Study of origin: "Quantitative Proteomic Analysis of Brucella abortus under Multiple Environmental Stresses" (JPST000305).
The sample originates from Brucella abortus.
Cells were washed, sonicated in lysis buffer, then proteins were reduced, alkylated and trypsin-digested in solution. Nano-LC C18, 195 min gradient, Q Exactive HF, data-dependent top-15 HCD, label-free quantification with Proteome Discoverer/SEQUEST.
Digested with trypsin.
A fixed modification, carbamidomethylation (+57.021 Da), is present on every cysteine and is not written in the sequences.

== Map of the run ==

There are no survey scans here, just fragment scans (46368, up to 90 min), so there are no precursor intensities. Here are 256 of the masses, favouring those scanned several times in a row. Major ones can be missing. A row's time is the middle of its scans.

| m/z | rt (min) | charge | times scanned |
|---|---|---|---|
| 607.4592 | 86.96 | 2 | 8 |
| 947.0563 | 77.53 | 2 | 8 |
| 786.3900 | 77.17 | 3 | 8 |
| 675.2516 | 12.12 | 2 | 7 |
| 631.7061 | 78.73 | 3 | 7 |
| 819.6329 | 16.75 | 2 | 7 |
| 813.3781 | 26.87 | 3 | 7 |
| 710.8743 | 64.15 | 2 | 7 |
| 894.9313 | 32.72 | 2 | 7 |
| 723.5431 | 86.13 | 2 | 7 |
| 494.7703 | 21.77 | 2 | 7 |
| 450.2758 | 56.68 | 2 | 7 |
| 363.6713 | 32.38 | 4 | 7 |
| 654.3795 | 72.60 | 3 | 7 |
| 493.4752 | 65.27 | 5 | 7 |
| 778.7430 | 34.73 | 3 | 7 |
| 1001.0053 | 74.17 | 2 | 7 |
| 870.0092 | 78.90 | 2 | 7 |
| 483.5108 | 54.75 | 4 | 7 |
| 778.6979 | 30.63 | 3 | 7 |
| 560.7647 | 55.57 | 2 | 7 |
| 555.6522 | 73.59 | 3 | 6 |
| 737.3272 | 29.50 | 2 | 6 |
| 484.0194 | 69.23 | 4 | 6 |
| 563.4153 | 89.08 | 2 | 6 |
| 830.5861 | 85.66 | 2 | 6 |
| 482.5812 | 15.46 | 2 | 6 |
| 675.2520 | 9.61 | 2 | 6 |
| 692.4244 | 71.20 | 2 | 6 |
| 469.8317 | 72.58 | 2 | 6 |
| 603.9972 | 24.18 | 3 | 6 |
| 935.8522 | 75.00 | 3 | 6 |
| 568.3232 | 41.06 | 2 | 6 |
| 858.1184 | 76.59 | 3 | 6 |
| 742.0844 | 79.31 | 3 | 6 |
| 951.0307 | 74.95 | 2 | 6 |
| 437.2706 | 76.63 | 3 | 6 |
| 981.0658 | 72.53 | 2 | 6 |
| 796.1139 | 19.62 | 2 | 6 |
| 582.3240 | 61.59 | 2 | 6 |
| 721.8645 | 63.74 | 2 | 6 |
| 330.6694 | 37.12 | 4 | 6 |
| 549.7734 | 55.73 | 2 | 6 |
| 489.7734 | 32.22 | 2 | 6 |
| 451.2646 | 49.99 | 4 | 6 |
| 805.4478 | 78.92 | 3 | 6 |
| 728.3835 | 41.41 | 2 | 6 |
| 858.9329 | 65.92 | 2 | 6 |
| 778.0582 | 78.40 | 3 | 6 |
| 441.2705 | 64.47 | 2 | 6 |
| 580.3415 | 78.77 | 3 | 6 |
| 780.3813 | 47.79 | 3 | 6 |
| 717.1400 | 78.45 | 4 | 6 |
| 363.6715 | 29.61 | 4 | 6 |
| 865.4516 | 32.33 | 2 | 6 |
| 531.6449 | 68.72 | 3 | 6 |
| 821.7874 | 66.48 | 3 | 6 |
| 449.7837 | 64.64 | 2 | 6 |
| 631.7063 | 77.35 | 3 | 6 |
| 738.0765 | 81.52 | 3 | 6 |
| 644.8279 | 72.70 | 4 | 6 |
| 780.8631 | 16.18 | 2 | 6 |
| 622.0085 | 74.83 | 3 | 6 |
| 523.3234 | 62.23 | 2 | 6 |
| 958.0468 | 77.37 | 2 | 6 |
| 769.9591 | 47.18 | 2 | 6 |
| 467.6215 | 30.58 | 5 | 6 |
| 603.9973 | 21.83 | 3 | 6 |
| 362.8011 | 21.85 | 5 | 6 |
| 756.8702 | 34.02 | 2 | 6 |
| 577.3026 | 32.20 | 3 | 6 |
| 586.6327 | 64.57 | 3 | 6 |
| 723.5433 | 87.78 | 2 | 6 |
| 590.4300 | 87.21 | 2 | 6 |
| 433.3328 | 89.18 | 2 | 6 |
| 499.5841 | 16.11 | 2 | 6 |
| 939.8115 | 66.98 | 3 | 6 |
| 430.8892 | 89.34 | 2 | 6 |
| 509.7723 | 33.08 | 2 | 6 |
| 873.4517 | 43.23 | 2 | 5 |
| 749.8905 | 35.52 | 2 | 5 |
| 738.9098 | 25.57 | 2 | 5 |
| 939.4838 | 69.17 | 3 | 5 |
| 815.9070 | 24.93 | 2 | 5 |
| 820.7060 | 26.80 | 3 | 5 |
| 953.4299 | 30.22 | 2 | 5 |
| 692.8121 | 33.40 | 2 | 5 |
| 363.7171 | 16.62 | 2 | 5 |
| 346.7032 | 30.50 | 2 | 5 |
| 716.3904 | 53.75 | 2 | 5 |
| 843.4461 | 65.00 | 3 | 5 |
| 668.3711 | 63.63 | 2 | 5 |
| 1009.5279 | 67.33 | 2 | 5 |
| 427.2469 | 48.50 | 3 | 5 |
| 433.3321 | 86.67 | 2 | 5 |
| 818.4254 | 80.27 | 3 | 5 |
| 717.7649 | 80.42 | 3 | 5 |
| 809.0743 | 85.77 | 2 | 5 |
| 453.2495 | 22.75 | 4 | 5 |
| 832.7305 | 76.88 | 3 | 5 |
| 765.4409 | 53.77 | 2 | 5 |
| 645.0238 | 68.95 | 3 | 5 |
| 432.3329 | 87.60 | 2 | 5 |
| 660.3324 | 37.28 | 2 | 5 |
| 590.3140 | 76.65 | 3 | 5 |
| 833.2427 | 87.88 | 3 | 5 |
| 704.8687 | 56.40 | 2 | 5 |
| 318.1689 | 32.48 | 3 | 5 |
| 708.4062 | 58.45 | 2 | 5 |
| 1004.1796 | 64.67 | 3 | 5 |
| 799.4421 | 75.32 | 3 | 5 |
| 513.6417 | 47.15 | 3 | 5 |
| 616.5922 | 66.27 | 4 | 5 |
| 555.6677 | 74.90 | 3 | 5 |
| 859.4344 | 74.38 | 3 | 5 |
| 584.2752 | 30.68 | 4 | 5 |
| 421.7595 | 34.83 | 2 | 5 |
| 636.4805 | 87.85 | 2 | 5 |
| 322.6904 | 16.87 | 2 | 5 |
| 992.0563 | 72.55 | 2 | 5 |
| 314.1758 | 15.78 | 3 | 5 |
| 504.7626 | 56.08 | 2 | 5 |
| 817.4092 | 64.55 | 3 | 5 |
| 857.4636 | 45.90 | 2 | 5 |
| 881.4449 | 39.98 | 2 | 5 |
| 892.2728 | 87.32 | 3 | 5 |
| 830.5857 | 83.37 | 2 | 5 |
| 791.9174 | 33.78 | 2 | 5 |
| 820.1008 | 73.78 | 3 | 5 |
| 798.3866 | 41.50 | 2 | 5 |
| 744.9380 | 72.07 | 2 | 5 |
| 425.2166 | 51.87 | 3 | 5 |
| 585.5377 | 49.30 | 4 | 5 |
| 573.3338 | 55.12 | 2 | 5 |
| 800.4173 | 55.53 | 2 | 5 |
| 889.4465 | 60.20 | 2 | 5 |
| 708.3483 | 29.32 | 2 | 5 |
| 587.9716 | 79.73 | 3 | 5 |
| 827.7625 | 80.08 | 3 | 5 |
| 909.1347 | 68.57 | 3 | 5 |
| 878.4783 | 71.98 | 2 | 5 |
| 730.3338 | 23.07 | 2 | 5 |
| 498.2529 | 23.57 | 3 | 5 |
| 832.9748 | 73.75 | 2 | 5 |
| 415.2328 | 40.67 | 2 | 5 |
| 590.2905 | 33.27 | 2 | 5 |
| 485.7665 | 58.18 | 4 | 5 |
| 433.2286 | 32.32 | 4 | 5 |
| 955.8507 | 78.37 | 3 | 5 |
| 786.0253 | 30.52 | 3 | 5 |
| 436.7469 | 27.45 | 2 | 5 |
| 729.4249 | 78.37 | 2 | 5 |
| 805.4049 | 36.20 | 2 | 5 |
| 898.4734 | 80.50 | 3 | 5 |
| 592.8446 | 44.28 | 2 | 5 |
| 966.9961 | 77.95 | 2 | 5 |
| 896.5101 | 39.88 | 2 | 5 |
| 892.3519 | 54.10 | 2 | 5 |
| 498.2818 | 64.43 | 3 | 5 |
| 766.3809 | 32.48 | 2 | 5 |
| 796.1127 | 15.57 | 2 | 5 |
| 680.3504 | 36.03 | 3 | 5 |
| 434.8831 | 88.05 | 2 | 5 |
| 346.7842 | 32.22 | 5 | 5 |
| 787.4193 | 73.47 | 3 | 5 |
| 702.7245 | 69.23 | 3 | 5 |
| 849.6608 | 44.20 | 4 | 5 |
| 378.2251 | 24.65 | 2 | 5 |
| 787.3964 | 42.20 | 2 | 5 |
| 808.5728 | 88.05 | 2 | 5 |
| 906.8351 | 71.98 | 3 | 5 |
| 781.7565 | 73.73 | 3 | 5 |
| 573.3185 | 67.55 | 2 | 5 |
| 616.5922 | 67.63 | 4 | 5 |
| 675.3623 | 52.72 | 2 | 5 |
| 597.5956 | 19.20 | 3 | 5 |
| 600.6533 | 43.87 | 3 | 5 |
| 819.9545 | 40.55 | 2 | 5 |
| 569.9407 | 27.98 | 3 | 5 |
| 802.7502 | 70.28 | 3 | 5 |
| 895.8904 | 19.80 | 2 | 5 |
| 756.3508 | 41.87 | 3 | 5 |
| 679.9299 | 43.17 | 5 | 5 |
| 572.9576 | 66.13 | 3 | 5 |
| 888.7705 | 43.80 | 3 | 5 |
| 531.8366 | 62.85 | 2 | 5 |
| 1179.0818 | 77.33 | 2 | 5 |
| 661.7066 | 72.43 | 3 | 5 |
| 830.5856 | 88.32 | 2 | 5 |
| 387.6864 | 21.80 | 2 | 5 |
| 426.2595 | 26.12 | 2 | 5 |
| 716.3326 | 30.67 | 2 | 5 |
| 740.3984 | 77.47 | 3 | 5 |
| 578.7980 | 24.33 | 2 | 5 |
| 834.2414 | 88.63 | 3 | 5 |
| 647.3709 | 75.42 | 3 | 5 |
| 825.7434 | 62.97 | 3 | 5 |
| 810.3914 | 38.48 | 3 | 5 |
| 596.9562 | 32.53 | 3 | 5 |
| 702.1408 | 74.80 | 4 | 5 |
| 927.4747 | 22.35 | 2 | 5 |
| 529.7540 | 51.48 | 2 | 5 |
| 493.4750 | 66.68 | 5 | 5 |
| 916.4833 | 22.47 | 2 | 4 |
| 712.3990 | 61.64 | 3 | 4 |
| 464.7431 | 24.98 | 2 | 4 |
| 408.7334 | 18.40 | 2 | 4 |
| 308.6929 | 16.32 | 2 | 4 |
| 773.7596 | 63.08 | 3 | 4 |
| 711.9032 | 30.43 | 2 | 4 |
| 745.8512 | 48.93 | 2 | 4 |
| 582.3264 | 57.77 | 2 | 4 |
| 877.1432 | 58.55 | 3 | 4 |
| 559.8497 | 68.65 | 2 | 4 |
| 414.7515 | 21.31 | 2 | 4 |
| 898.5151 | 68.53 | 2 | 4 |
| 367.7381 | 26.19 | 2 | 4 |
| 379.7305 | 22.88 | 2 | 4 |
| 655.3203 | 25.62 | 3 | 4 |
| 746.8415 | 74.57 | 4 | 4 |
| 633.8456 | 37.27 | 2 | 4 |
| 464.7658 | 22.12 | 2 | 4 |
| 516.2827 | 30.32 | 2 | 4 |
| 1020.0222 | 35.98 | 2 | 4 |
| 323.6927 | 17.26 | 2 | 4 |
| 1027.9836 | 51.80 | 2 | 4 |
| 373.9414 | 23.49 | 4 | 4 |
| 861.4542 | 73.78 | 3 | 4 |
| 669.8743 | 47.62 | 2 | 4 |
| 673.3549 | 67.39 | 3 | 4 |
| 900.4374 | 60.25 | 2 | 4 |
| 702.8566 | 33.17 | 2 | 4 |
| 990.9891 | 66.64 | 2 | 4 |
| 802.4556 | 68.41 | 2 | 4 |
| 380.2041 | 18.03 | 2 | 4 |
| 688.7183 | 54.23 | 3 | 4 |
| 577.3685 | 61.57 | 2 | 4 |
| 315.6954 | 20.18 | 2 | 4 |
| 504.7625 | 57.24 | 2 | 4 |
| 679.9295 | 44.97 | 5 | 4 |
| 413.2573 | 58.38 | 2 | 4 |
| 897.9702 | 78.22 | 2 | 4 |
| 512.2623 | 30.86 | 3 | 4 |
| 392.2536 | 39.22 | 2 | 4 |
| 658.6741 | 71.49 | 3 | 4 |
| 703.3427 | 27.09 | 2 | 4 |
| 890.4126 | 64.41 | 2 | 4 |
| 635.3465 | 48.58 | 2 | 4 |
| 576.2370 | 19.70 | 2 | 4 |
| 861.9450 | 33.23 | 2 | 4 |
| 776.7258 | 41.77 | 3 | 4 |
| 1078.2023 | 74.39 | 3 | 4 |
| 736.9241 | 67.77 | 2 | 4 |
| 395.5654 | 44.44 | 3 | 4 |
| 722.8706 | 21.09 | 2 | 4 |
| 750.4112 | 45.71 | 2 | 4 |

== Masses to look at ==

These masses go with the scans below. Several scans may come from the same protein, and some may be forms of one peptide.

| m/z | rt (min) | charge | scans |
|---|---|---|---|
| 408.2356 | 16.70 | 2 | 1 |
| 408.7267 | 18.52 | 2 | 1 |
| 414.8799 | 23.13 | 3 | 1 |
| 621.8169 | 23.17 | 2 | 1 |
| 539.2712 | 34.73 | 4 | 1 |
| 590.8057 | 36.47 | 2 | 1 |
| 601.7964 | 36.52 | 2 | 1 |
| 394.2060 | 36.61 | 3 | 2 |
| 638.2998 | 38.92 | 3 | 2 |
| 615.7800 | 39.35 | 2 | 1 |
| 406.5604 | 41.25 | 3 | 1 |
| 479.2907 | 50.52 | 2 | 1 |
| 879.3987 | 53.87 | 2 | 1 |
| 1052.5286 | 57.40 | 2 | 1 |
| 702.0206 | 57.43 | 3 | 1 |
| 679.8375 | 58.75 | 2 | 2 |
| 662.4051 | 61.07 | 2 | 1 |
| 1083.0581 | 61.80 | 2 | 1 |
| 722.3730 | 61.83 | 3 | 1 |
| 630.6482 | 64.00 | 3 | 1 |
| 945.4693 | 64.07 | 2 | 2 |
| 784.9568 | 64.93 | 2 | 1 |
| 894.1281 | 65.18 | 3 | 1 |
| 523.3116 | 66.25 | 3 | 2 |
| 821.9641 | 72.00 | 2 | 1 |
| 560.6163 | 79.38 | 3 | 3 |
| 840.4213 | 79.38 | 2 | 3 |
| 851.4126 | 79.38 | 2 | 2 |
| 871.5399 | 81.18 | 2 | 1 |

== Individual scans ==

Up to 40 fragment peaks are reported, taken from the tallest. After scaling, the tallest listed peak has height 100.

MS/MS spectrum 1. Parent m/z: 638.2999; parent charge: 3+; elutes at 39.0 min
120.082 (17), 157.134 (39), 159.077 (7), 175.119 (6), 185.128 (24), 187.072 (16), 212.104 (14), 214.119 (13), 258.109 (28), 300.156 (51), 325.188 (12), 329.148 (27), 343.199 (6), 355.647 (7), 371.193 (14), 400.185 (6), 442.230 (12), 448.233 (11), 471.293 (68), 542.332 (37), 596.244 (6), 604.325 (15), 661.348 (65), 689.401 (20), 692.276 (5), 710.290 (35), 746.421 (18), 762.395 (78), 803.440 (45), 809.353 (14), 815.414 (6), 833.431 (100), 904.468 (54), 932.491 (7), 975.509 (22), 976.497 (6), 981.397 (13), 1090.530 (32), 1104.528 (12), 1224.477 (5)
Fragment annotation: 471.293: y4, 542.332: y5, 689.401: y6, 746.421: y7, 803.440: y8, 932.491: y9, 1104.528: y11, 187.072: b2, 596.244: b6, 710.290: b7, 355.647: b7++, 809.353: b8, 981.397: b10, 1224.477: b13, 692.276: b7-H2O, 159.077: a2, 325.188: int(PNL), 120.082: Imm-F
Peptide call: DAGHNTNVGDEGGFAPNLK (0.99)
From: Enolase (eno, Q57D07)
Probable co-eluting peptide: ALDAAATGGVAAMR [z=2] - 175.119: y1, 185.128: b2, 300.156: b3, 371.193: b4, 442.230: b5, 448.233: y4, 604.325: y6, 661.348: y7, 762.395: y8, 833.431: y9, 904.468: y10, 975.509: y11, 1090.530: y12

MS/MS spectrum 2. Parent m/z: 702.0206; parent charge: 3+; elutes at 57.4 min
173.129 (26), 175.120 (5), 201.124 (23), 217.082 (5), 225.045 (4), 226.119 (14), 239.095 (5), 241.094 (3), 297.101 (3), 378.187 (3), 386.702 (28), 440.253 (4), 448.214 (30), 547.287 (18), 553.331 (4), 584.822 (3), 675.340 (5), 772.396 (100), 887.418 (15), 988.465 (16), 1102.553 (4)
Fragment annotation: 175.120: y1, 448.214: y4, 547.287: y5, 675.340: y6, 772.396: y7, 386.702: y7++, 887.418: y8, 988.465: y9, 201.124: b2, 378.187: y7-NH3++, 440.253: b5-H2O, 553.331: b6-H2O, 173.129: a2, 217.082: int(ES), 226.119: int(PQ)
Peptide call: SLVGTIESSELTDPQVGSER (0.90)
From: Chaperonin, 33 kDa (BruAb1_0329, Q57F55)

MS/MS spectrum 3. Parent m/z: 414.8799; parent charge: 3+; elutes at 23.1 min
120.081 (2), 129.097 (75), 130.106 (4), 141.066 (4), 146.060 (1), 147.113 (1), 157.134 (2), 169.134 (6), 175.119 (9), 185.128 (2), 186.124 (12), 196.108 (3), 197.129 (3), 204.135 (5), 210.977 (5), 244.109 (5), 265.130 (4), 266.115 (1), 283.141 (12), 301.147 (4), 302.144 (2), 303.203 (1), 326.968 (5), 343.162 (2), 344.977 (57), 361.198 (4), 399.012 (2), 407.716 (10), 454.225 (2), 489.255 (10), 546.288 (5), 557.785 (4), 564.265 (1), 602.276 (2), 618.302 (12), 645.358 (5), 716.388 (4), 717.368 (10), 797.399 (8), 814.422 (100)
Fragment annotation: 175.119: y1, 361.198: y2, 489.255: y3, 618.302: y4, 717.368: y5, 814.422: y6, 407.716: y6++, 557.785: y9++, 797.399: y6-NH3, 169.134: int(PV-CO), 186.124: int(GK), 197.129: int(PV)
Peptide call: GADGKPVEQWR (0.99)
From: Chaperonin, 33 kDa (BruAb1_0329, Q57F55)

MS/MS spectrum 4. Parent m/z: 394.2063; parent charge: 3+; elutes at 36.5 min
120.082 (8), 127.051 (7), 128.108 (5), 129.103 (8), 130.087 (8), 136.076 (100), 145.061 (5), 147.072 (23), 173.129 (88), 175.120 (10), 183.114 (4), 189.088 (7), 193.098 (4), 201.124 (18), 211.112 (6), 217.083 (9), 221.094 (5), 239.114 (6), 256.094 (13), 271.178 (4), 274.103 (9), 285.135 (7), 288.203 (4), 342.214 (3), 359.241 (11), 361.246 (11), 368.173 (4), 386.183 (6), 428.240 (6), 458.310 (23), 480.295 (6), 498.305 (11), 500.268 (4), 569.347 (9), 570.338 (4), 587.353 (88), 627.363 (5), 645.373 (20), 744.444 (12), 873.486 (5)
Fragment annotation: 361.246: y3, 498.305: y4, 645.373: y5, 744.444: y6, 873.486: y7, 221.094: b2, 129.103: y1-H2O, 130.087: y1-NH3, 480.295: y4-H2O, 627.363: y5-H2O, 428.240: y7-H2O++, 500.268: y9-H2O++, 193.098: a2, 256.094: int(GSE-H2O), 274.103: int(GSE), 368.173: int(FHT-H2O), 386.183: int(FHT), 120.082: Imm-F, 136.076: Imm-Y
Peptide call: YGSEVFHTLK (0.99)
From: Enolase (eno, Q57D07)

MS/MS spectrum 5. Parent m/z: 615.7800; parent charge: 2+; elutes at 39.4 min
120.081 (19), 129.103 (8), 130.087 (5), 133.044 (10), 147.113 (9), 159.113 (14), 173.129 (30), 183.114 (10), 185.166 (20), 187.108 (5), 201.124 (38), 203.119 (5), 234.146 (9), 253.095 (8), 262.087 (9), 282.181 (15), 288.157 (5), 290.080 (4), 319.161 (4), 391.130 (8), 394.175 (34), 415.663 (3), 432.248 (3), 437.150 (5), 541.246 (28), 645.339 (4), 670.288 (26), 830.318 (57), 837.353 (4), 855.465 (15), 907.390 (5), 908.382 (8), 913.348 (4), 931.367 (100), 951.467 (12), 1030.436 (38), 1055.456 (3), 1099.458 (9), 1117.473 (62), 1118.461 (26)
Fragment annotation: 147.113: y1, 234.146: y2, 394.175: y3, 541.246: y4, 670.288: y5, 830.318: y6, 415.663: y6++, 931.367: y7, 1030.436: y8, 1117.473: y9, 201.124: b2, 129.103: y1-H2O, 130.087: y1-NH3, 913.348: y7-H2O, 1099.458: y9-H2O, 183.114: b2-H2O, 282.181: b3-H2O, 173.129: a2, 159.113: int(SV-CO), 187.108: int(SV), 262.087: int(TC), 288.157: int(SVT), 290.080: int(CE), 391.130: int(TCE), 437.150: int(CEF), 120.081: Imm-F, 133.044: Imm-C(cam)
Peptide call: ISVTCEFCSK (0.99)
From: Chaperonin, 33 kDa (BruAb1_0329, Q57F55)

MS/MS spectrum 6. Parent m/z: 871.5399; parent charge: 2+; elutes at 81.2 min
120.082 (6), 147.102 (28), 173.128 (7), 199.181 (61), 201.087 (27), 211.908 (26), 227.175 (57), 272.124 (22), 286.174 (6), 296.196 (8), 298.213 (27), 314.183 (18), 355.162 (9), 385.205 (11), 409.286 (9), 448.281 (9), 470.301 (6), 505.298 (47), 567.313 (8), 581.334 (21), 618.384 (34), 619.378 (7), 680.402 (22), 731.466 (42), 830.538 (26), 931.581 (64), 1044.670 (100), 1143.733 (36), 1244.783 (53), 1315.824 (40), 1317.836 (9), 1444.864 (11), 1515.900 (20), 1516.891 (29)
Fragment annotation: 448.281: y4, 505.298: y5, 618.384: y6, 731.466: y7, 830.538: y8, 931.581: y9, 1044.670: y10, 1143.733: y11, 1244.783: y12, 1315.824: y13, 1444.864: y14, 1515.900: y15, 227.175: b2, 298.213: b3, 581.334: b6-H2O, 680.402: b7-H2O, 199.181: a2, 201.087: int(AE), 272.124: int(AEA), 385.205: int(LAEA), 1516.891: y15 isotope
Peptide call: LLAEATVLTVLLGTSLK (0.99)
From: Chaperonin, 33 kDa (BruAb1_0329, Q57F55)

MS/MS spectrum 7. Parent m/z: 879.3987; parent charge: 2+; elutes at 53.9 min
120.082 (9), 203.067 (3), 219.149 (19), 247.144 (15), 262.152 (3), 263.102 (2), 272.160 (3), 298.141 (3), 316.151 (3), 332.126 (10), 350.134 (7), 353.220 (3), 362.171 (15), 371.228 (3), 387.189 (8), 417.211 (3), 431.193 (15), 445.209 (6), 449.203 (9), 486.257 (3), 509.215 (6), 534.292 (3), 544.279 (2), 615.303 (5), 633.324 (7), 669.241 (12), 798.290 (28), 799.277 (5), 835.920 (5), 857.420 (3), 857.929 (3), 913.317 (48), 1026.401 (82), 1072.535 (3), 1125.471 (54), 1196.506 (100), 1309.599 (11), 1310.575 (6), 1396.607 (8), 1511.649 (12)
Fragment annotation: 262.152: y2, 509.215: y4, 669.241: y5, 798.290: y6, 913.317: y7, 1026.401: y8, 1125.471: y9, 1196.506: y10, 1309.599: y11, 1511.649: y13, 247.144: b2, 362.171: b3, 449.203: b4, 633.324: b6, 431.193: b4-H2O, 544.279: b5-H2O, 219.149: a2, 203.067: int(DS), 263.102: int(FD), 272.160: int(SIA), 298.141: int(DSI-H2O), 316.151: int(DSI), 332.126: int(FDS-H2O), 350.134: int(FDS), 371.228: int(SIAV), 387.189: int(DSIA), 120.082: Imm-F
Peptide call: VFDSIAVIDECSCSR (0.99)
From: Chaperonin, 33 kDa (BruAb1_0329, Q57F55)

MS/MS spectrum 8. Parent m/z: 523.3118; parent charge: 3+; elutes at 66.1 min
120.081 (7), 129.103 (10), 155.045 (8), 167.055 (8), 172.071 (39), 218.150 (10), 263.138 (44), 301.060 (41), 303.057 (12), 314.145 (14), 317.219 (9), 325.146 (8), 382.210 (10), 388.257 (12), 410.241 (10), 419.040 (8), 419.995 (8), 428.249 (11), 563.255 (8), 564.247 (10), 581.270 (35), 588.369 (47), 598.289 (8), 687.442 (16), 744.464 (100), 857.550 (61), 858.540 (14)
Fragment annotation: 218.150: y2, 317.219: y3, 388.257: y4, 588.369: y6, 687.442: y7, 744.464: y8, 857.550: y9, 172.071: b2, 598.289: b7, 129.103: y1-H2O, 155.045: b2-NH3, 325.146: b4-NH3, 581.270: b7-NH3, 314.145: int(GANA)
Peptide call: GNLGANAILGVSLAVAK (0.99)
From: Enolase (eno, Q57D07)

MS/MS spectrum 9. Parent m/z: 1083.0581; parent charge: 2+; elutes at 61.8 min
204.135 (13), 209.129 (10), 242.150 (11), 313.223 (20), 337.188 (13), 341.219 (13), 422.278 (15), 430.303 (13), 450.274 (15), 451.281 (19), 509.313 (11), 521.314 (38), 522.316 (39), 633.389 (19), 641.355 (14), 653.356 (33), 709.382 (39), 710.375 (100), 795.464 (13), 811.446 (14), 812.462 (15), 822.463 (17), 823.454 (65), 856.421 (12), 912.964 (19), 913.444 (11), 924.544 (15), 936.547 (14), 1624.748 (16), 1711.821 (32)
Fragment annotation: 204.135: y2, 1624.748: y15, 1711.821: y16, 856.421: y16++, 912.964: y17++, 242.150: b3, 341.219: b4, 313.223: a4
Peptide call: IAGVLSGFTAEEIKDSVEDGK (0.90)
From: Chaperonin, 33 kDa (BruAb1_0329, Q57F55)

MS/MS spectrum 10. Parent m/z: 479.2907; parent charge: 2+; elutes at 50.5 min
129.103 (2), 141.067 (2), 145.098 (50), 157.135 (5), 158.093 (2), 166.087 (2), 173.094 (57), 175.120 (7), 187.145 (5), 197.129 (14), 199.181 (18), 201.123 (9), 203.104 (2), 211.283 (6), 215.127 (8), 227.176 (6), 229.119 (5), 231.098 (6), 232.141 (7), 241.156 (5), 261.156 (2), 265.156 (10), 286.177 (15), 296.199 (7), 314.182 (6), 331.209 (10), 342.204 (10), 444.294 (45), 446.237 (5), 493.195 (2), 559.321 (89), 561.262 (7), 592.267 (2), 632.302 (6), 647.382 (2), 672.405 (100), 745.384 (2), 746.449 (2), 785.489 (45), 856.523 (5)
Fragment annotation: 175.120: y1, 232.141: y2, 331.209: y3, 444.294: y4, 559.321: y5, 672.405: y6, 785.489: y7, 856.523: y8, 173.094: b2, 286.177: b3, 158.093: y1-NH3, 314.182: y3-NH3, 145.098: a2, 199.181: int(II-CO), 201.123: int(ID-CO), 227.176: int(II), 229.119: int(ID), 342.204: int(IID)
Peptide call: TAIIDIVGR (0.99)
From: Enolase (eno, Q57D07)
Probable co-eluting peptide: TEFDVVLADGGANK [z=3] - 231.098: b2, 261.156: y2, 446.237: y5, 493.195: b4, 561.262: y6, 592.267: b5, 632.302: y7, 745.384: y8

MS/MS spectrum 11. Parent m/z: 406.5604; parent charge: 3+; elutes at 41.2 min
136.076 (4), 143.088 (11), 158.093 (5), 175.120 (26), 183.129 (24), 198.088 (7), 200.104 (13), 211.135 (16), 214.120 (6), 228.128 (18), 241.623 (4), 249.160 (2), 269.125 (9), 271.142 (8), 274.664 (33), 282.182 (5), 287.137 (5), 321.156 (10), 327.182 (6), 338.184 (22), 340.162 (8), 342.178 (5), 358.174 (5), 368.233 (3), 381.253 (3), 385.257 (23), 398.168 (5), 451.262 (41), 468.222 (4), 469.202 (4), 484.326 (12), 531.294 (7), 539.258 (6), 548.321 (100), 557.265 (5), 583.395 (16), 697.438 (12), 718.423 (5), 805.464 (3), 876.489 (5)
Fragment annotation: 175.120: y1, 338.184: y2, 451.262: y3, 548.321: y4, 274.664: y4++, 718.423: y6, 805.464: y7, 876.489: y8, 214.120: b3, 342.178: b4, 557.265: b7, 158.093: y1-NH3, 321.156: y2-NH3, 531.294: y4-NH3, 539.258: b7-H2O, 200.104: int(AQ), 269.125: int(QAS-H2O), 271.142: int(AAQ), 287.137: int(QAS), 358.174: int(AQAS), 381.253: int(GLPL), 136.076: Imm-Y
Peptide call: AAAQASGLPLYR (0.99)
From: Enolase (eno, Q57D07)
Probable co-eluting peptide: LNVVPLR [z=2] - 385.257: y3, 484.326: y4, 583.395: y5, 697.438: y6

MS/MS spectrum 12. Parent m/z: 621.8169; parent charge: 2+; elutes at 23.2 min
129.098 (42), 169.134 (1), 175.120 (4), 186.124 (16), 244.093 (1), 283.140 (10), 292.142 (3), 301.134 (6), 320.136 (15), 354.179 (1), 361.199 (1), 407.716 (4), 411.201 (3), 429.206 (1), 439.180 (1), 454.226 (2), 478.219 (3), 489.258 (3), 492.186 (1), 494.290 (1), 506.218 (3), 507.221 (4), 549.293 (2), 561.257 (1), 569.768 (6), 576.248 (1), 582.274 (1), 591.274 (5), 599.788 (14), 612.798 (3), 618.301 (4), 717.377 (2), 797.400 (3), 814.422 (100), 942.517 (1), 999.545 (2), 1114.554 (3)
Same neutral mass as scan 3, at another charge and at about the same time. Recurring here: scan 3's y1, y2, y3, y4, y5, y6 and y6++.
Fragment annotation: 175.120: y1, 361.199: y2, 489.258: y3, 618.301: y4, 717.377: y5, 814.422: y6, 407.716: y6++, 942.517: y7, 999.545: y8, 1114.554: y9, 244.093: b3, 429.206: b5, 797.400: y6-NH3, 411.201: b5-H2O, 186.124: int(GK)
Peptide call: GADGKPVEQWR (0.99)
From: Chaperonin, 33 kDa (BruAb1_0329, Q57F55)

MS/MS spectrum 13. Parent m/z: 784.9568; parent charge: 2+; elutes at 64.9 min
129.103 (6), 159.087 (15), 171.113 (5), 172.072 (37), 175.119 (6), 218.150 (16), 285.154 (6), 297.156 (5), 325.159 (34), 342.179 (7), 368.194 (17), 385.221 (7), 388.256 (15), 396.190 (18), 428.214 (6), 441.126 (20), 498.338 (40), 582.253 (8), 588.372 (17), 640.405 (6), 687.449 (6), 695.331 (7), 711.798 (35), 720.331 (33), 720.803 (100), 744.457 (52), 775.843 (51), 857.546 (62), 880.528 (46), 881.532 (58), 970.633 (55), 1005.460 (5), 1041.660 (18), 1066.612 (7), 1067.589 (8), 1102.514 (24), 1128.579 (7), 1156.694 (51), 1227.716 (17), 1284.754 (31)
Against scan 8, the neutral mass is about 0.99 Da heavier. Recurring here: scan 8's b2, y2, y4, y6, y7, y8 and y9.
Fragment annotation: 218.150: y2, 388.256: y4, 588.372: y6, 687.449: y7, 744.457: y8, 857.546: y9, 970.633: y10, 1041.660: y11, 1156.694: y12, 1284.754: y14, 172.072: b2, 285.154: b3, 342.179: b4, 129.103: y1-H2O, 396.190: b5-NH3, 582.253: b7-NH3, 695.331: b8-NH3, 171.113: int(LG)
Peptide call: GNLGAN[Deamidated]AILGVSLAVAK (0.98)
From: Enolase (eno, Q57D07)

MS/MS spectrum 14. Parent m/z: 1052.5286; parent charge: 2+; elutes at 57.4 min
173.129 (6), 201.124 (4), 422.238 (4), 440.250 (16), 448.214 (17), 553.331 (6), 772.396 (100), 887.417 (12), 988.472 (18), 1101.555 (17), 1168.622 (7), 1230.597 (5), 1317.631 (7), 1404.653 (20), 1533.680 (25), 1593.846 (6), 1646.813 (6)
The same neutral mass as scan 2, at another charge and at about the same time. Recurring here: scan 2's b2, y4, y7, y8 and y9.
Fragment annotation: 448.214: y4, 772.396: y7, 887.417: y8, 988.472: y9, 1101.555: y10, 1230.597: y11, 1317.631: y12, 1404.653: y13, 201.124: b2, 440.250: b5-H2O, 553.331: b6-H2O, 173.129: a2
Peptide call: SLVGTIESSELTDPQVGSER (0.99)
From: Chaperonin, 33 kDa (BruAb1_0329, Q57F55)

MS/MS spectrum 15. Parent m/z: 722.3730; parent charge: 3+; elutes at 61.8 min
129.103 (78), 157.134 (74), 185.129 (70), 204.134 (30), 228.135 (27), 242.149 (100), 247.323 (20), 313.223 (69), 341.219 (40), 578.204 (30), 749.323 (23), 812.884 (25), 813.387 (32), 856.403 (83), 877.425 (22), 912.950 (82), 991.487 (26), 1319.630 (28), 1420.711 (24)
Same neutral mass as scan 9, at another charge and at about the same time. The peaks in common include scan 9's b3, b4, y2, y16++ and y17++.
Fragment annotation: 204.134: y2, 749.323: y7, 877.425: y8, 1319.630: y12, 812.884: y15++, 856.403: y16++, 912.950: y17++, 185.129: b2, 242.149: b3, 341.219: b4, 129.103: y1-H2O, 157.134: a2, 313.223: a4, 228.135: int(AGV), 813.387: y15++ isotope
Peptide call: IAGVLSGFTAEEIKDSVEDGK (0.90)
From: Chaperonin, 33 kDa (BruAb1_0329, Q57F55)

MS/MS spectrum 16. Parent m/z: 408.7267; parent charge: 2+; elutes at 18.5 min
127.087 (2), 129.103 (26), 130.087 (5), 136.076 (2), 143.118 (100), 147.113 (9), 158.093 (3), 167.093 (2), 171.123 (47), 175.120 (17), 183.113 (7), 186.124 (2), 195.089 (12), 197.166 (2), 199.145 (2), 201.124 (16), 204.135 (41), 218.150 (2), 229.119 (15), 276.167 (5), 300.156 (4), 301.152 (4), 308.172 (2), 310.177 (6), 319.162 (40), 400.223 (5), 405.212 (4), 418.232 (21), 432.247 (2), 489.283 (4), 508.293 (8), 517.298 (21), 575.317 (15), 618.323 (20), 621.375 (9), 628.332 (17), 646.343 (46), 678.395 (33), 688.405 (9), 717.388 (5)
Fragment annotation: 147.113: y1, 204.135: y2, 319.162: y3, 418.232: y4, 517.298: y5, 646.343: y6, 300.156: b3, 129.103: y1-H2O, 130.087: y1-NH3, 186.124: y2-H2O, 301.152: y3-H2O, 400.223: y4-H2O, 628.332: y6-H2O, 143.118: a2, 199.145: int(VV), 201.124: int(VE-CO), 229.119: int(VE)
Peptide call: AVEVVN[Deamidated]GK (0.99)
From: Enolase (eno, Q57D07)

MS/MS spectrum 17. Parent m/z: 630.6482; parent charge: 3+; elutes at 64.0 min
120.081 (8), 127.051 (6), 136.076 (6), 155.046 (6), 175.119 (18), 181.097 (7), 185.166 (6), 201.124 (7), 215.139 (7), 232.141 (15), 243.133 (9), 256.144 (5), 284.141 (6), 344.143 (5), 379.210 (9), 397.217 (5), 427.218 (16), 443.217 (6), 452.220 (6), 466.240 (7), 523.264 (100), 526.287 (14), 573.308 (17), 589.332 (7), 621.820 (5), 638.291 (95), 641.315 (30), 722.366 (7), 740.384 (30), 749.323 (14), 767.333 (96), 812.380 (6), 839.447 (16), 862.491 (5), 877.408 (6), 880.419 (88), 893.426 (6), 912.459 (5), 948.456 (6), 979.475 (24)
Fragment annotation: 175.119: y1, 232.141: y2, 379.210: y3, 466.240: y4, 523.264: y5, 638.291: y6, 767.333: y7, 880.419: y8, 812.380: b8, 749.323: y7-H2O, 155.046: b2-NH3, 201.124: int(TV), 215.139: int(LE-CO), 243.133: int(LE), 344.143: int(EVD), 427.218: int(PTVE), 443.217: int(VEVD), 526.287: int(PTVEV), 641.315: int(PTVEVD), 120.081: Imm-F
Peptide call: GNPTVEVDVVLEDGSFGR (0.99)
From: Enolase (eno, Q57D07)

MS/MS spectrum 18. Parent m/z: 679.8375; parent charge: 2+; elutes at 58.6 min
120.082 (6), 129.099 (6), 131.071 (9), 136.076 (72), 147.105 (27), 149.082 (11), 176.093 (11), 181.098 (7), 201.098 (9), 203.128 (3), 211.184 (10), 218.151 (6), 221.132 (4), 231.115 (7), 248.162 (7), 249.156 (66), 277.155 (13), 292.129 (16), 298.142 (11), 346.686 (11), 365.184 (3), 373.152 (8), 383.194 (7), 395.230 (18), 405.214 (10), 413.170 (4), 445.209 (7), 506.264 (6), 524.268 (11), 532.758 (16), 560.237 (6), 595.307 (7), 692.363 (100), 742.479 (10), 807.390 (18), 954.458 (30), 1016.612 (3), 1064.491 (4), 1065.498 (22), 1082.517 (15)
Fragment annotation: 248.162: y2, 395.230: y3, 524.268: y4, 595.307: y5, 692.363: y6, 346.686: y6++, 807.390: y7, 954.458: y8, 1082.517: y9, 277.155: b2, 405.214: b3, 506.264: y4-H2O, 1065.498: y9-NH3, 532.758: y9-H2O++, 292.129: int(YQ), 298.142: int(PAE), 413.170: int(DPAE), 445.209: int(PAEF), 120.082: Imm-F, 136.076: Imm-Y
Peptide call: LYQFDPAEFTK (0.99)
From: Chaperonin, 33 kDa (BruAb1_0329, Q57F55)

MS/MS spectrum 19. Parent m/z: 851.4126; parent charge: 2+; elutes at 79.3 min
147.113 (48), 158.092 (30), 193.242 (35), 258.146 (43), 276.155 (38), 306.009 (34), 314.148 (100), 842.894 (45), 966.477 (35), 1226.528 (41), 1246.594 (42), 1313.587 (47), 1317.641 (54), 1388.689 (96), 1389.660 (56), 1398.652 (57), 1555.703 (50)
Fragment annotation: 147.113: y1, 276.155: y2, 1246.594: y10, 1317.641: y11, 1388.689: y12, 314.148: b3, 966.477: b9, 1226.528: b11, 1313.587: b12, 1555.703: b14, 258.146: y2-H2O, 158.092: a2, 842.894: precursor-NH3++
Peptide call: NAQAALDFIMESIEK with a sodium ion in place of a proton (+21.982 Da); the site is not settled (0.90)
From: Enolase (eno, Q57D07)

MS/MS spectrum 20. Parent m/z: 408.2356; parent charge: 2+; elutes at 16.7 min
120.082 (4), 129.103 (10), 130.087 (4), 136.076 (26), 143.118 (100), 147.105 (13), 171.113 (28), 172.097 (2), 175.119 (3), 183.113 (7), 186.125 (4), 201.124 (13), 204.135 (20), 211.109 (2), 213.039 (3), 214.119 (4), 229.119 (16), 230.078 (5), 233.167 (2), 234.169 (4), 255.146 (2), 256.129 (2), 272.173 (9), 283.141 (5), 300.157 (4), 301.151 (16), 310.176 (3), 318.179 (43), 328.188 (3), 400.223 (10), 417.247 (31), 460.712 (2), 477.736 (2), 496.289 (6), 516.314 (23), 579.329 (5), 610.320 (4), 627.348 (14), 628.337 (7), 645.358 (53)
Compared with scan 16, this peptide measures about 0.98 Da lighter. Recurring here: scan 16's b3 and y2. Moved by the same mass: scan 16's y3 to 318.179, y4 to 417.247, y5 to 516.314, y6 to 645.358.
Fragment annotation: 204.135: y2, 318.179: y3, 417.247: y4, 516.314: y5, 645.358: y6, 171.113: b2, 300.157: b3, 129.103: y1-H2O, 130.087: y1-NH3, 186.125: y2-H2O, 301.151: y3-NH3, 400.223: y4-NH3, 627.348: y6-H2O, 628.337: y6-NH3, 143.118: a2, 201.124: int(VE-CO), 211.109: int(VE-H2O), 214.119: int(VN), 229.119: int(VE), 310.176: int(VEV-H2O), 328.188: int(VEV)
Peptide call: AVEVVNGK (0.99)
From: Enolase (eno, Q57D07)

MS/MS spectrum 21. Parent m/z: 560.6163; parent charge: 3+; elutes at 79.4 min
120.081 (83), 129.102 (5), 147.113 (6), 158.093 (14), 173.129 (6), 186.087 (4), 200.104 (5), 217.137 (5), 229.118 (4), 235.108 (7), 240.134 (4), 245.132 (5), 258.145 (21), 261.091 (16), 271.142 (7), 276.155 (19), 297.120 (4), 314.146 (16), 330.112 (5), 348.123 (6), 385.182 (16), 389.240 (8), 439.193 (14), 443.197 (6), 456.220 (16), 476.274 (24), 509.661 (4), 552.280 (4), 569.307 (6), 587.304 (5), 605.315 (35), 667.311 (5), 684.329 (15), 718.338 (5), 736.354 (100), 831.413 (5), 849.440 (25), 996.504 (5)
Against scan 19, this peptide measures about 21.98 Da lighter. The peaks in common include that scan's b3, y1 and y2.
Fragment annotation: 147.113: y1, 276.155: y2, 389.240: y3, 476.274: y4, 605.315: y5, 736.354: y6, 849.440: y7, 996.504: y8, 186.087: b2, 314.146: b3, 385.182: b4, 456.220: b5, 569.307: b6, 684.329: b7, 129.102: y1-H2O, 258.145: y2-H2O, 587.304: y5-H2O, 718.338: y6-H2O, 297.120: b3-NH3, 439.193: b5-NH3, 552.280: b6-NH3, 667.311: b7-NH3, 158.093: a2, 200.104: int(AQ), 217.137: int(IM-CO), 229.118: int(LD), 245.132: int(IM), 261.091: int(ME), 271.142: int(AQA), 330.112: int(MES-H2O), 348.123: int(MES), 120.081: Imm-F
Peptide call: NAQAALDFIMESIEK (0.99)
From: Enolase (eno, Q57D07)

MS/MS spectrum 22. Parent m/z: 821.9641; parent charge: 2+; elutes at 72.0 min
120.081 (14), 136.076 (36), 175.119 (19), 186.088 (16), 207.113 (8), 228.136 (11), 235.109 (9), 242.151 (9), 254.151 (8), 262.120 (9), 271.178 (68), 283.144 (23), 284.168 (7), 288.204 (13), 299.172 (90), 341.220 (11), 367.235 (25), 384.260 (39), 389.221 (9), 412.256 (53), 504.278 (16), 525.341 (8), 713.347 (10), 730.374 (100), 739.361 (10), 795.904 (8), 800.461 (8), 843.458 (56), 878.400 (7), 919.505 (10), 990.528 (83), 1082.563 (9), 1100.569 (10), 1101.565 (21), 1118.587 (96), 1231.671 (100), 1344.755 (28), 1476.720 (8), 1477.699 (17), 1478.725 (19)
Fragment annotation: 175.119: y1, 288.204: y2, 504.278: y4, 730.374: y6, 843.458: y7, 990.528: y8, 1118.587: y9, 1231.671: y10, 1344.755: y11, 186.088: b3, 299.172: b4, 412.256: b5, 525.341: b6, 800.461: b8, 271.178: y2-NH3, 713.347: y6-NH3, 1100.569: y9-H2O, 1101.565: y9-NH3, 384.260: a5, 228.136: int(GGL), 242.151: int(IQ), 341.220: int(GGLI), 389.221: int(IQF), 120.081: Imm-F
Peptide call: AGGLIIQFLPESELR (0.99)
From: Chaperonin, 33 kDa (BruAb1_0329, Q57F55)

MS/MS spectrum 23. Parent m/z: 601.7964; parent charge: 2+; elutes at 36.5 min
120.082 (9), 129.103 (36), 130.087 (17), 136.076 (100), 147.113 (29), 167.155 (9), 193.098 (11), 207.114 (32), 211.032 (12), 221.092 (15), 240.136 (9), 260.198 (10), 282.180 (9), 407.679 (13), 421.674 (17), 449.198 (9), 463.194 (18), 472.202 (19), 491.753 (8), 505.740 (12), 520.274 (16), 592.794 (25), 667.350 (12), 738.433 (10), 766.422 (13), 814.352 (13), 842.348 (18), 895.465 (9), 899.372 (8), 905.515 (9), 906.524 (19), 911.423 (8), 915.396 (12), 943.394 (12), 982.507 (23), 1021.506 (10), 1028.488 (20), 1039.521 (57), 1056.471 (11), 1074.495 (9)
Fragment annotation: none made
Peptide call: unassigned

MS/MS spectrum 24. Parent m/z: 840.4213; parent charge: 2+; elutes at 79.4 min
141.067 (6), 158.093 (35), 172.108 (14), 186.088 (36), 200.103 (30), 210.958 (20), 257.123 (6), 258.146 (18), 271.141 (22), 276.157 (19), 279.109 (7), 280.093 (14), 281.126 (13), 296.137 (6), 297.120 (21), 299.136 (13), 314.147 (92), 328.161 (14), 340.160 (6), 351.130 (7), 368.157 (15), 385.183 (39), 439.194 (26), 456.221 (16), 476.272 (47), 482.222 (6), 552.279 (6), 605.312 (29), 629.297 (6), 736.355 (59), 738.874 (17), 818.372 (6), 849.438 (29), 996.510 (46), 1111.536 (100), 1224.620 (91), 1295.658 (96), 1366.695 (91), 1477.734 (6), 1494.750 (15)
Same neutral mass as scan 21, in a different charge state and at about the same time. Shared peaks include scan 21's b4, b5, y2, y4, y5, y6, y7 and y8.
Fragment annotation: 276.157: y2, 476.272: y4, 605.312: y5, 736.355: y6, 849.438: y7, 996.510: y8, 1111.536: y9, 1224.620: y10, 1295.658: y11, 1366.695: y12, 1494.750: y13, 186.088: b2, 314.147: b3, 385.183: b4, 456.221: b5, 258.146: y2-H2O, 1477.734: y13-NH3, 738.874: y13-H2O++, 296.137: b3-H2O, 297.120: b3-NH3, 368.157: b4-NH3, 439.194: b5-NH3, 552.279: b6-NH3, 158.093: a2, 172.108: int(AQ-CO), 200.103: int(AQ), 271.141: int(AQA)
Peptide call: NAQAALDFIMESIEK (0.99)
From: Enolase (eno, Q57D07)

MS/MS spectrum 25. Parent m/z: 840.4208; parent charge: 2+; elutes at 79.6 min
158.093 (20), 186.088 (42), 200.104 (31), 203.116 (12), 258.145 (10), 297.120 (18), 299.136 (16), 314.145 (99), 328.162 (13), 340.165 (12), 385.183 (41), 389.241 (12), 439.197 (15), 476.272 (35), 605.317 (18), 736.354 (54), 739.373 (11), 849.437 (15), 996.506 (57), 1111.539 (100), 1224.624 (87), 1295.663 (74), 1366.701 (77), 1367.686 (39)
Same neutral mass as scan 21, at another charge and at about the same time. The peaks in common include that scan's b3, b4, y3, y4, y5, y6, y7 and y8.
Fragment annotation: 389.241: y3, 476.272: y4, 605.317: y5, 736.354: y6, 849.437: y7, 996.506: y8, 1111.539: y9, 1224.624: y10, 1295.663: y11, 1366.701: y12, 186.088: b2, 314.145: b3, 385.183: b4, 258.145: y2-H2O, 739.373: y13-NH3++, 297.120: b3-NH3, 439.197: b5-NH3, 158.093: a2, 200.104: int(AQ)
Peptide call: NAQAALDFIMESIEK (0.99)
From: Enolase (eno, Q57D07)

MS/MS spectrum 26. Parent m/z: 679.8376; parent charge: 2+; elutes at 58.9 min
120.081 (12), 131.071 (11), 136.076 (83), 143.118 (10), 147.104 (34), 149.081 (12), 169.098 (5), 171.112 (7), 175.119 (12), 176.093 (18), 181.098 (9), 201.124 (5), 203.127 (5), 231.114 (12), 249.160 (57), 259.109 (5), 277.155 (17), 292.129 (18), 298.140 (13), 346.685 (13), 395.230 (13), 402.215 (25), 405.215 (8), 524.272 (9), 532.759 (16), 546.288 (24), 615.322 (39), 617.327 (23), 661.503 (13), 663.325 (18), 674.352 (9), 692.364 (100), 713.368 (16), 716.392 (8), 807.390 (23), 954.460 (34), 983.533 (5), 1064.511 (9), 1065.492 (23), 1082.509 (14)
The same precursor as scan 18 and at about the same time. The peaks in common include scan 18's b3, y3, y4, y6, y6++, y7, y8 and y9.
Fragment annotation: 395.230: y3, 524.272: y4, 692.364: y6, 346.685: y6++, 807.390: y7, 954.460: y8, 1082.509: y9, 277.155: b2, 405.215: b3, 674.352: y6-H2O, 1064.511: y9-H2O, 1065.492: y9-NH3, 532.759: y9-H2O++, 249.160: a2, 169.098: int(PA), 292.129: int(YQ), 298.140: int(PAE), 120.081: Imm-F, 136.076: Imm-Y
Peptide call: LYQFDPAEFTK (0.99)
From: Chaperonin, 33 kDa (BruAb1_0329, Q57F55)

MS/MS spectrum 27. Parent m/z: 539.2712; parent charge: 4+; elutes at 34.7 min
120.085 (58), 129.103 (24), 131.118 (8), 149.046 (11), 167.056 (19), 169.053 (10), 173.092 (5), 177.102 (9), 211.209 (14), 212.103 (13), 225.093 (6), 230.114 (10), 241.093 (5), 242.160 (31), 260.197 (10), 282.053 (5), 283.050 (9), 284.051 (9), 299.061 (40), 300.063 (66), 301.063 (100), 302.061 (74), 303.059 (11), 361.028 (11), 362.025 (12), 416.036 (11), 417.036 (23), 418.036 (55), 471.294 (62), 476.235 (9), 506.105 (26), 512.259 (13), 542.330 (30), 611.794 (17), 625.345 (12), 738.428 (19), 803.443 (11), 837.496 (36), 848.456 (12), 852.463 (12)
Against scan 1, the neutral mass is about 241.18 Da heavier. The peaks in common include scan 1's y4, y5 and y8. Moved by the same mass, divided by the ion's charge: scan 1's b7++ to 476.235 (b9++ here).
Fragment annotation: 260.197: y2, 471.294: y4, 542.330: y5, 803.443: y8, 476.235: b9++, 611.794: b12++, 129.103: y1-H2O
Peptide call: LKDAGHNTNVGDEGGFAPNLK (0.90)
From: Enolase (eno, Q57D07)
Probable co-eluting peptide: LQVLLAHER [z=2] - 512.259: y4, 625.345: y5, 738.428: y6, 837.496: y7

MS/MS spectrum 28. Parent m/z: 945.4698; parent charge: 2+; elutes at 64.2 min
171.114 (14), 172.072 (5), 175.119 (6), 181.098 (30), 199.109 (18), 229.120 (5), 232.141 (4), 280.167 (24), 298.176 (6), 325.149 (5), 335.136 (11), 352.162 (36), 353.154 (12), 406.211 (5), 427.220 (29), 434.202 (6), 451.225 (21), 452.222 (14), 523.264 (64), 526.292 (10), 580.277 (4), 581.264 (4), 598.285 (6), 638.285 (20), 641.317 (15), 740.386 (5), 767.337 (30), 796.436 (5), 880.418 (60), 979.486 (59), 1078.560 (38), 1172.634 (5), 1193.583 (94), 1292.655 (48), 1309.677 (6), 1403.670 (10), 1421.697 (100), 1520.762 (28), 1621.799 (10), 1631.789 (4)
Same neutral mass as scan 17, at another charge and at about the same time. Shared peaks include scan 17's y1, y2, y5, y6, y7 and y8.
Fragment annotation: 175.119: y1, 232.141: y2, 523.264: y5, 638.285: y6, 767.337: y7, 880.418: y8, 979.486: y9, 1078.560: y10, 1193.583: y11, 1292.655: y12, 1421.697: y13, 1520.762: y14, 1621.799: y15, 172.072: b2, 598.285: b6, 352.162: b4-H2O, 580.277: b6-H2O, 581.264: b6-NH3, 171.114: int(PT-CO), 181.098: int(PT-H2O), 199.109: int(PT), 229.120: int(VE), 280.167: int(PTV-H2O), 298.176: int(PTV), 427.220: int(PTVE), 526.292: int(PTVEV), 641.317: int(PTVEVD)
Peptide call: GNPTVEVDVVLEDGSFGR (0.99)
From: Enolase (eno, Q57D07)

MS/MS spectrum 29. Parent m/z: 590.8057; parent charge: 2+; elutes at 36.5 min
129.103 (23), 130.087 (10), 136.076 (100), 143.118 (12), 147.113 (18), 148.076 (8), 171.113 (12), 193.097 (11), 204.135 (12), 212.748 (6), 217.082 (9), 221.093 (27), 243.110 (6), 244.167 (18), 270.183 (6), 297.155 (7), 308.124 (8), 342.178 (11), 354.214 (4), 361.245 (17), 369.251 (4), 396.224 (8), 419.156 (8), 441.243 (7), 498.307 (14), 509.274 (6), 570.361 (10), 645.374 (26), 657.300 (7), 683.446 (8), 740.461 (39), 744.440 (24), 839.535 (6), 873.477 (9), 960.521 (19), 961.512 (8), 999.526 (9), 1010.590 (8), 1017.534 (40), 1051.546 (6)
The same neutral mass as scan 4, at another charge and at about the same time. Shared peaks include that scan's b2, y3, y4, y5, y6 and y7.
Fragment annotation: 147.113: y1, 361.245: y3, 498.307: y4, 645.374: y5, 744.440: y6, 873.477: y7, 960.521: y8, 1017.534: y9, 509.274: y9++, 221.093: b2, 308.124: b3, 129.103: y1-H2O, 130.087: y1-NH3, 999.526: y9-H2O, 419.156: b4-H2O, 193.097: a2, 217.082: int(SE), 136.076: Imm-Y
Peptide call: YGSEVFHTLK (0.99)
From: Enolase (eno, Q57D07)
Probable co-eluting peptide: VAGNVGIVVQPK [z=2] - 171.113: b2, 244.167: y2, 342.178: b4, 441.243: b5, 570.361: y5, 683.446: y6, 839.535: y8

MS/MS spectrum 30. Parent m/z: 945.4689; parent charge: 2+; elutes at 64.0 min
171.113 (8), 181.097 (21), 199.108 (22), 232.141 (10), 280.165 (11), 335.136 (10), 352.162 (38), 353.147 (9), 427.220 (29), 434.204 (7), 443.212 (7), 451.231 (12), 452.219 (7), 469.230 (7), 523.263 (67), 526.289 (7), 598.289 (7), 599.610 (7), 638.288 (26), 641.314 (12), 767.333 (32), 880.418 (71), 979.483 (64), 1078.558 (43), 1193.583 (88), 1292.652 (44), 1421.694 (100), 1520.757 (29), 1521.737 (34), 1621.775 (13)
The same neutral mass as scan 17, at another charge and at about the same time. Recurring here: scan 17's y2, y5, y6, y7 and y8.
Fragment annotation: 232.141: y2, 523.263: y5, 638.288: y6, 767.333: y7, 880.418: y8, 979.483: y9, 1078.558: y10, 1193.583: y11, 1292.652: y12, 1421.694: y13, 1520.757: y14, 598.289: b6, 352.162: b4-H2O, 353.147: b4-NH3, 451.231: b5-H2O, 452.219: b5-NH3, 171.113: int(PT-CO), 181.097: int(PT-H2O), 199.108: int(PT), 427.220: int(PTVE), 443.212: int(VEVD), 526.289: int(PTVEV), 641.314: int(PTVEVD)
Peptide call: GNPTVEVDVVLEDGSFGR (0.99)
From: Enolase (eno, Q57D07)

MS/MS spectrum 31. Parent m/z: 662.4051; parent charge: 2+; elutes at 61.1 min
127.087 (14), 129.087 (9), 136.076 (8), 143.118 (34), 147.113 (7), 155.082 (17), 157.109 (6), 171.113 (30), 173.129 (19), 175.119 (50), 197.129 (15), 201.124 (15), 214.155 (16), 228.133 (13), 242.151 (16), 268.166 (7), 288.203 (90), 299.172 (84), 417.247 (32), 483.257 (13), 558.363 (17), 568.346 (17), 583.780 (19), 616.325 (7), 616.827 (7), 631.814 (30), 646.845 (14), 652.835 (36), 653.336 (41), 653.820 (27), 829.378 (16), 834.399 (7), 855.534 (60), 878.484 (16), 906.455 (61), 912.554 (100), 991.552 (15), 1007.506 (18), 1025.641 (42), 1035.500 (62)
Fragment annotation: 147.113: y1, 558.363: y5, 855.534: y8, 912.554: y9, 1025.641: y10, 171.113: b2, 299.172: b3, 568.346: y11-H2O++, 143.118: a2, 268.166: int(LGP), 483.257: int(PSINA)
Peptide call: AVQLGPSINAILK (0.99)
From: Chaperonin, 33 kDa (BruAb1_0329, Q57F55)

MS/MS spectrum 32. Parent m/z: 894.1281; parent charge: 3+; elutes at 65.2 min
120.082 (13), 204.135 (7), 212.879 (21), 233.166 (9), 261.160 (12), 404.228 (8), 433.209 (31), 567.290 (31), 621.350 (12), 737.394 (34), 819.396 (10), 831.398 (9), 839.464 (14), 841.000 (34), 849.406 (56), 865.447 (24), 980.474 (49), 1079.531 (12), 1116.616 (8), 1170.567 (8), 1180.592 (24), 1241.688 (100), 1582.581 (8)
Fragment annotation: 404.228: y3, 567.290: y4, 737.394: y6, 865.447: y7, 980.474: y8, 1079.531: y9, 1180.592: y10, 839.464: b7, 120.082: Imm-F
Peptide call: TRPEELLGN[Deamidated]GTLAFTVDQGIYTQR (0.90)
From: Chaperonin, 33 kDa (BruAb1_0329, Q57F55)

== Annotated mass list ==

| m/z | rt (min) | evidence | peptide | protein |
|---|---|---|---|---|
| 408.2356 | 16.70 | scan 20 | AVEVVNGK | eno |
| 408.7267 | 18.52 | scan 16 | AVEVVN[Deamidated]GK | eno |
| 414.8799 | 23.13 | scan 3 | GADGKPVEQWR | Chaperonin, 33 kDa (Q57F55) |
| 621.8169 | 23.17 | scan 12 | GADGKPVEQWR | Chaperonin, 33 kDa (Q57F55) |
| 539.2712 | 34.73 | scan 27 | LKDAGHNTNVGDEGGFAPNLK | eno |
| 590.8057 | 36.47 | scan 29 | YGSEVFHTLK | eno |
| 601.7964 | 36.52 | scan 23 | unknown | - |
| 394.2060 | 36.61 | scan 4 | YGSEVFHTLK | eno |
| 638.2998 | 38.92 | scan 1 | DAGHNTNVGDEGGFAPNLK | eno |
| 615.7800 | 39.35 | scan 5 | ISVTCEFCSK | Chaperonin, 33 kDa (Q57F55) |
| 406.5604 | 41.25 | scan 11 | AAAQASGLPLYR | eno |
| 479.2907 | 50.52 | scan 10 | TAIIDIVGR | eno |
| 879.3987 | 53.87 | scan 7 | VFDSIAVIDECSCSR | Chaperonin, 33 kDa (Q57F55) |
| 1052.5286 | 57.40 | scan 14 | SLVGTIESSELTDPQVGSER | Chaperonin, 33 kDa (Q57F55) |
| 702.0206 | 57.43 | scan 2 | SLVGTIESSELTDPQVGSER | Chaperonin, 33 kDa (Q57F55) |
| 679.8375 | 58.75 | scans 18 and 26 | LYQFDPAEFTK | Chaperonin, 33 kDa (Q57F55) |
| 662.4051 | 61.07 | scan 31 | AVQLGPSINAILK | Chaperonin, 33 kDa (Q57F55) |
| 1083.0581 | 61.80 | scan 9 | IAGVLSGFTAEEIKDSVEDGK | Chaperonin, 33 kDa (Q57F55) |
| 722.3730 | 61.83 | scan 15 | IAGVLSGFTAEEIKDSVEDGK | Chaperonin, 33 kDa (Q57F55) |
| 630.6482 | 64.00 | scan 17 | GNPTVEVDVVLEDGSFGR | eno |
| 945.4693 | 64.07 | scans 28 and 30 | GNPTVEVDVVLEDGSFGR | eno |
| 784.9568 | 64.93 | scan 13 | GNLGAN[Deamidated]AILGVSLAVAK | eno |
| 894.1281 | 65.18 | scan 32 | TRPEELLGN[Deamidated]GTLAFTVDQGIYTQR | Chaperonin, 33 kDa (Q57F55) |
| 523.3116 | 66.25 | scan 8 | GNLGANAILGVSLAVAK | eno |
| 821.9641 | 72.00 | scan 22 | AGGLIIQFLPESELR | Chaperonin, 33 kDa (Q57F55) |
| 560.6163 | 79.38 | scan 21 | NAQAALDFIMESIEK | eno |
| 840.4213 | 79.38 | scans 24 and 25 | NAQAALDFIMESIEK | eno |
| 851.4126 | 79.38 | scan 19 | NAQAALDFIMESIEK plus a sodium ion in place of a proton (+21.982 Da), site not determined | eno |
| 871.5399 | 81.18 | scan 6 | LLAEATVLTVLLGTSLK | Chaperonin, 33 kDa (Q57F55) |

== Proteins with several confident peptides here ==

- Scans 1, 4, 8, 10, 11, 13, 16, 17, 19, 20, 21, 24, 25, 27, 28, 29 and 30: 9 peptides of Enolase (eno, Q57D07). These scans cover residues 2-10, 17-34, 66-73, 103-131, 180-189 and 192-227 of its 425 residues.
- Scans 2, 3, 5, 6, 7, 9, 12, 14, 15, 18, 22, 26, 31 and 32: 10 peptides of Chaperonin, 33 kDa (BruAb1_0329, Q57F55). These scans cover residues 44-56, 67-83, 131-154, 195-220, 250-269, 282-296 and 299-340 of its 340 residues.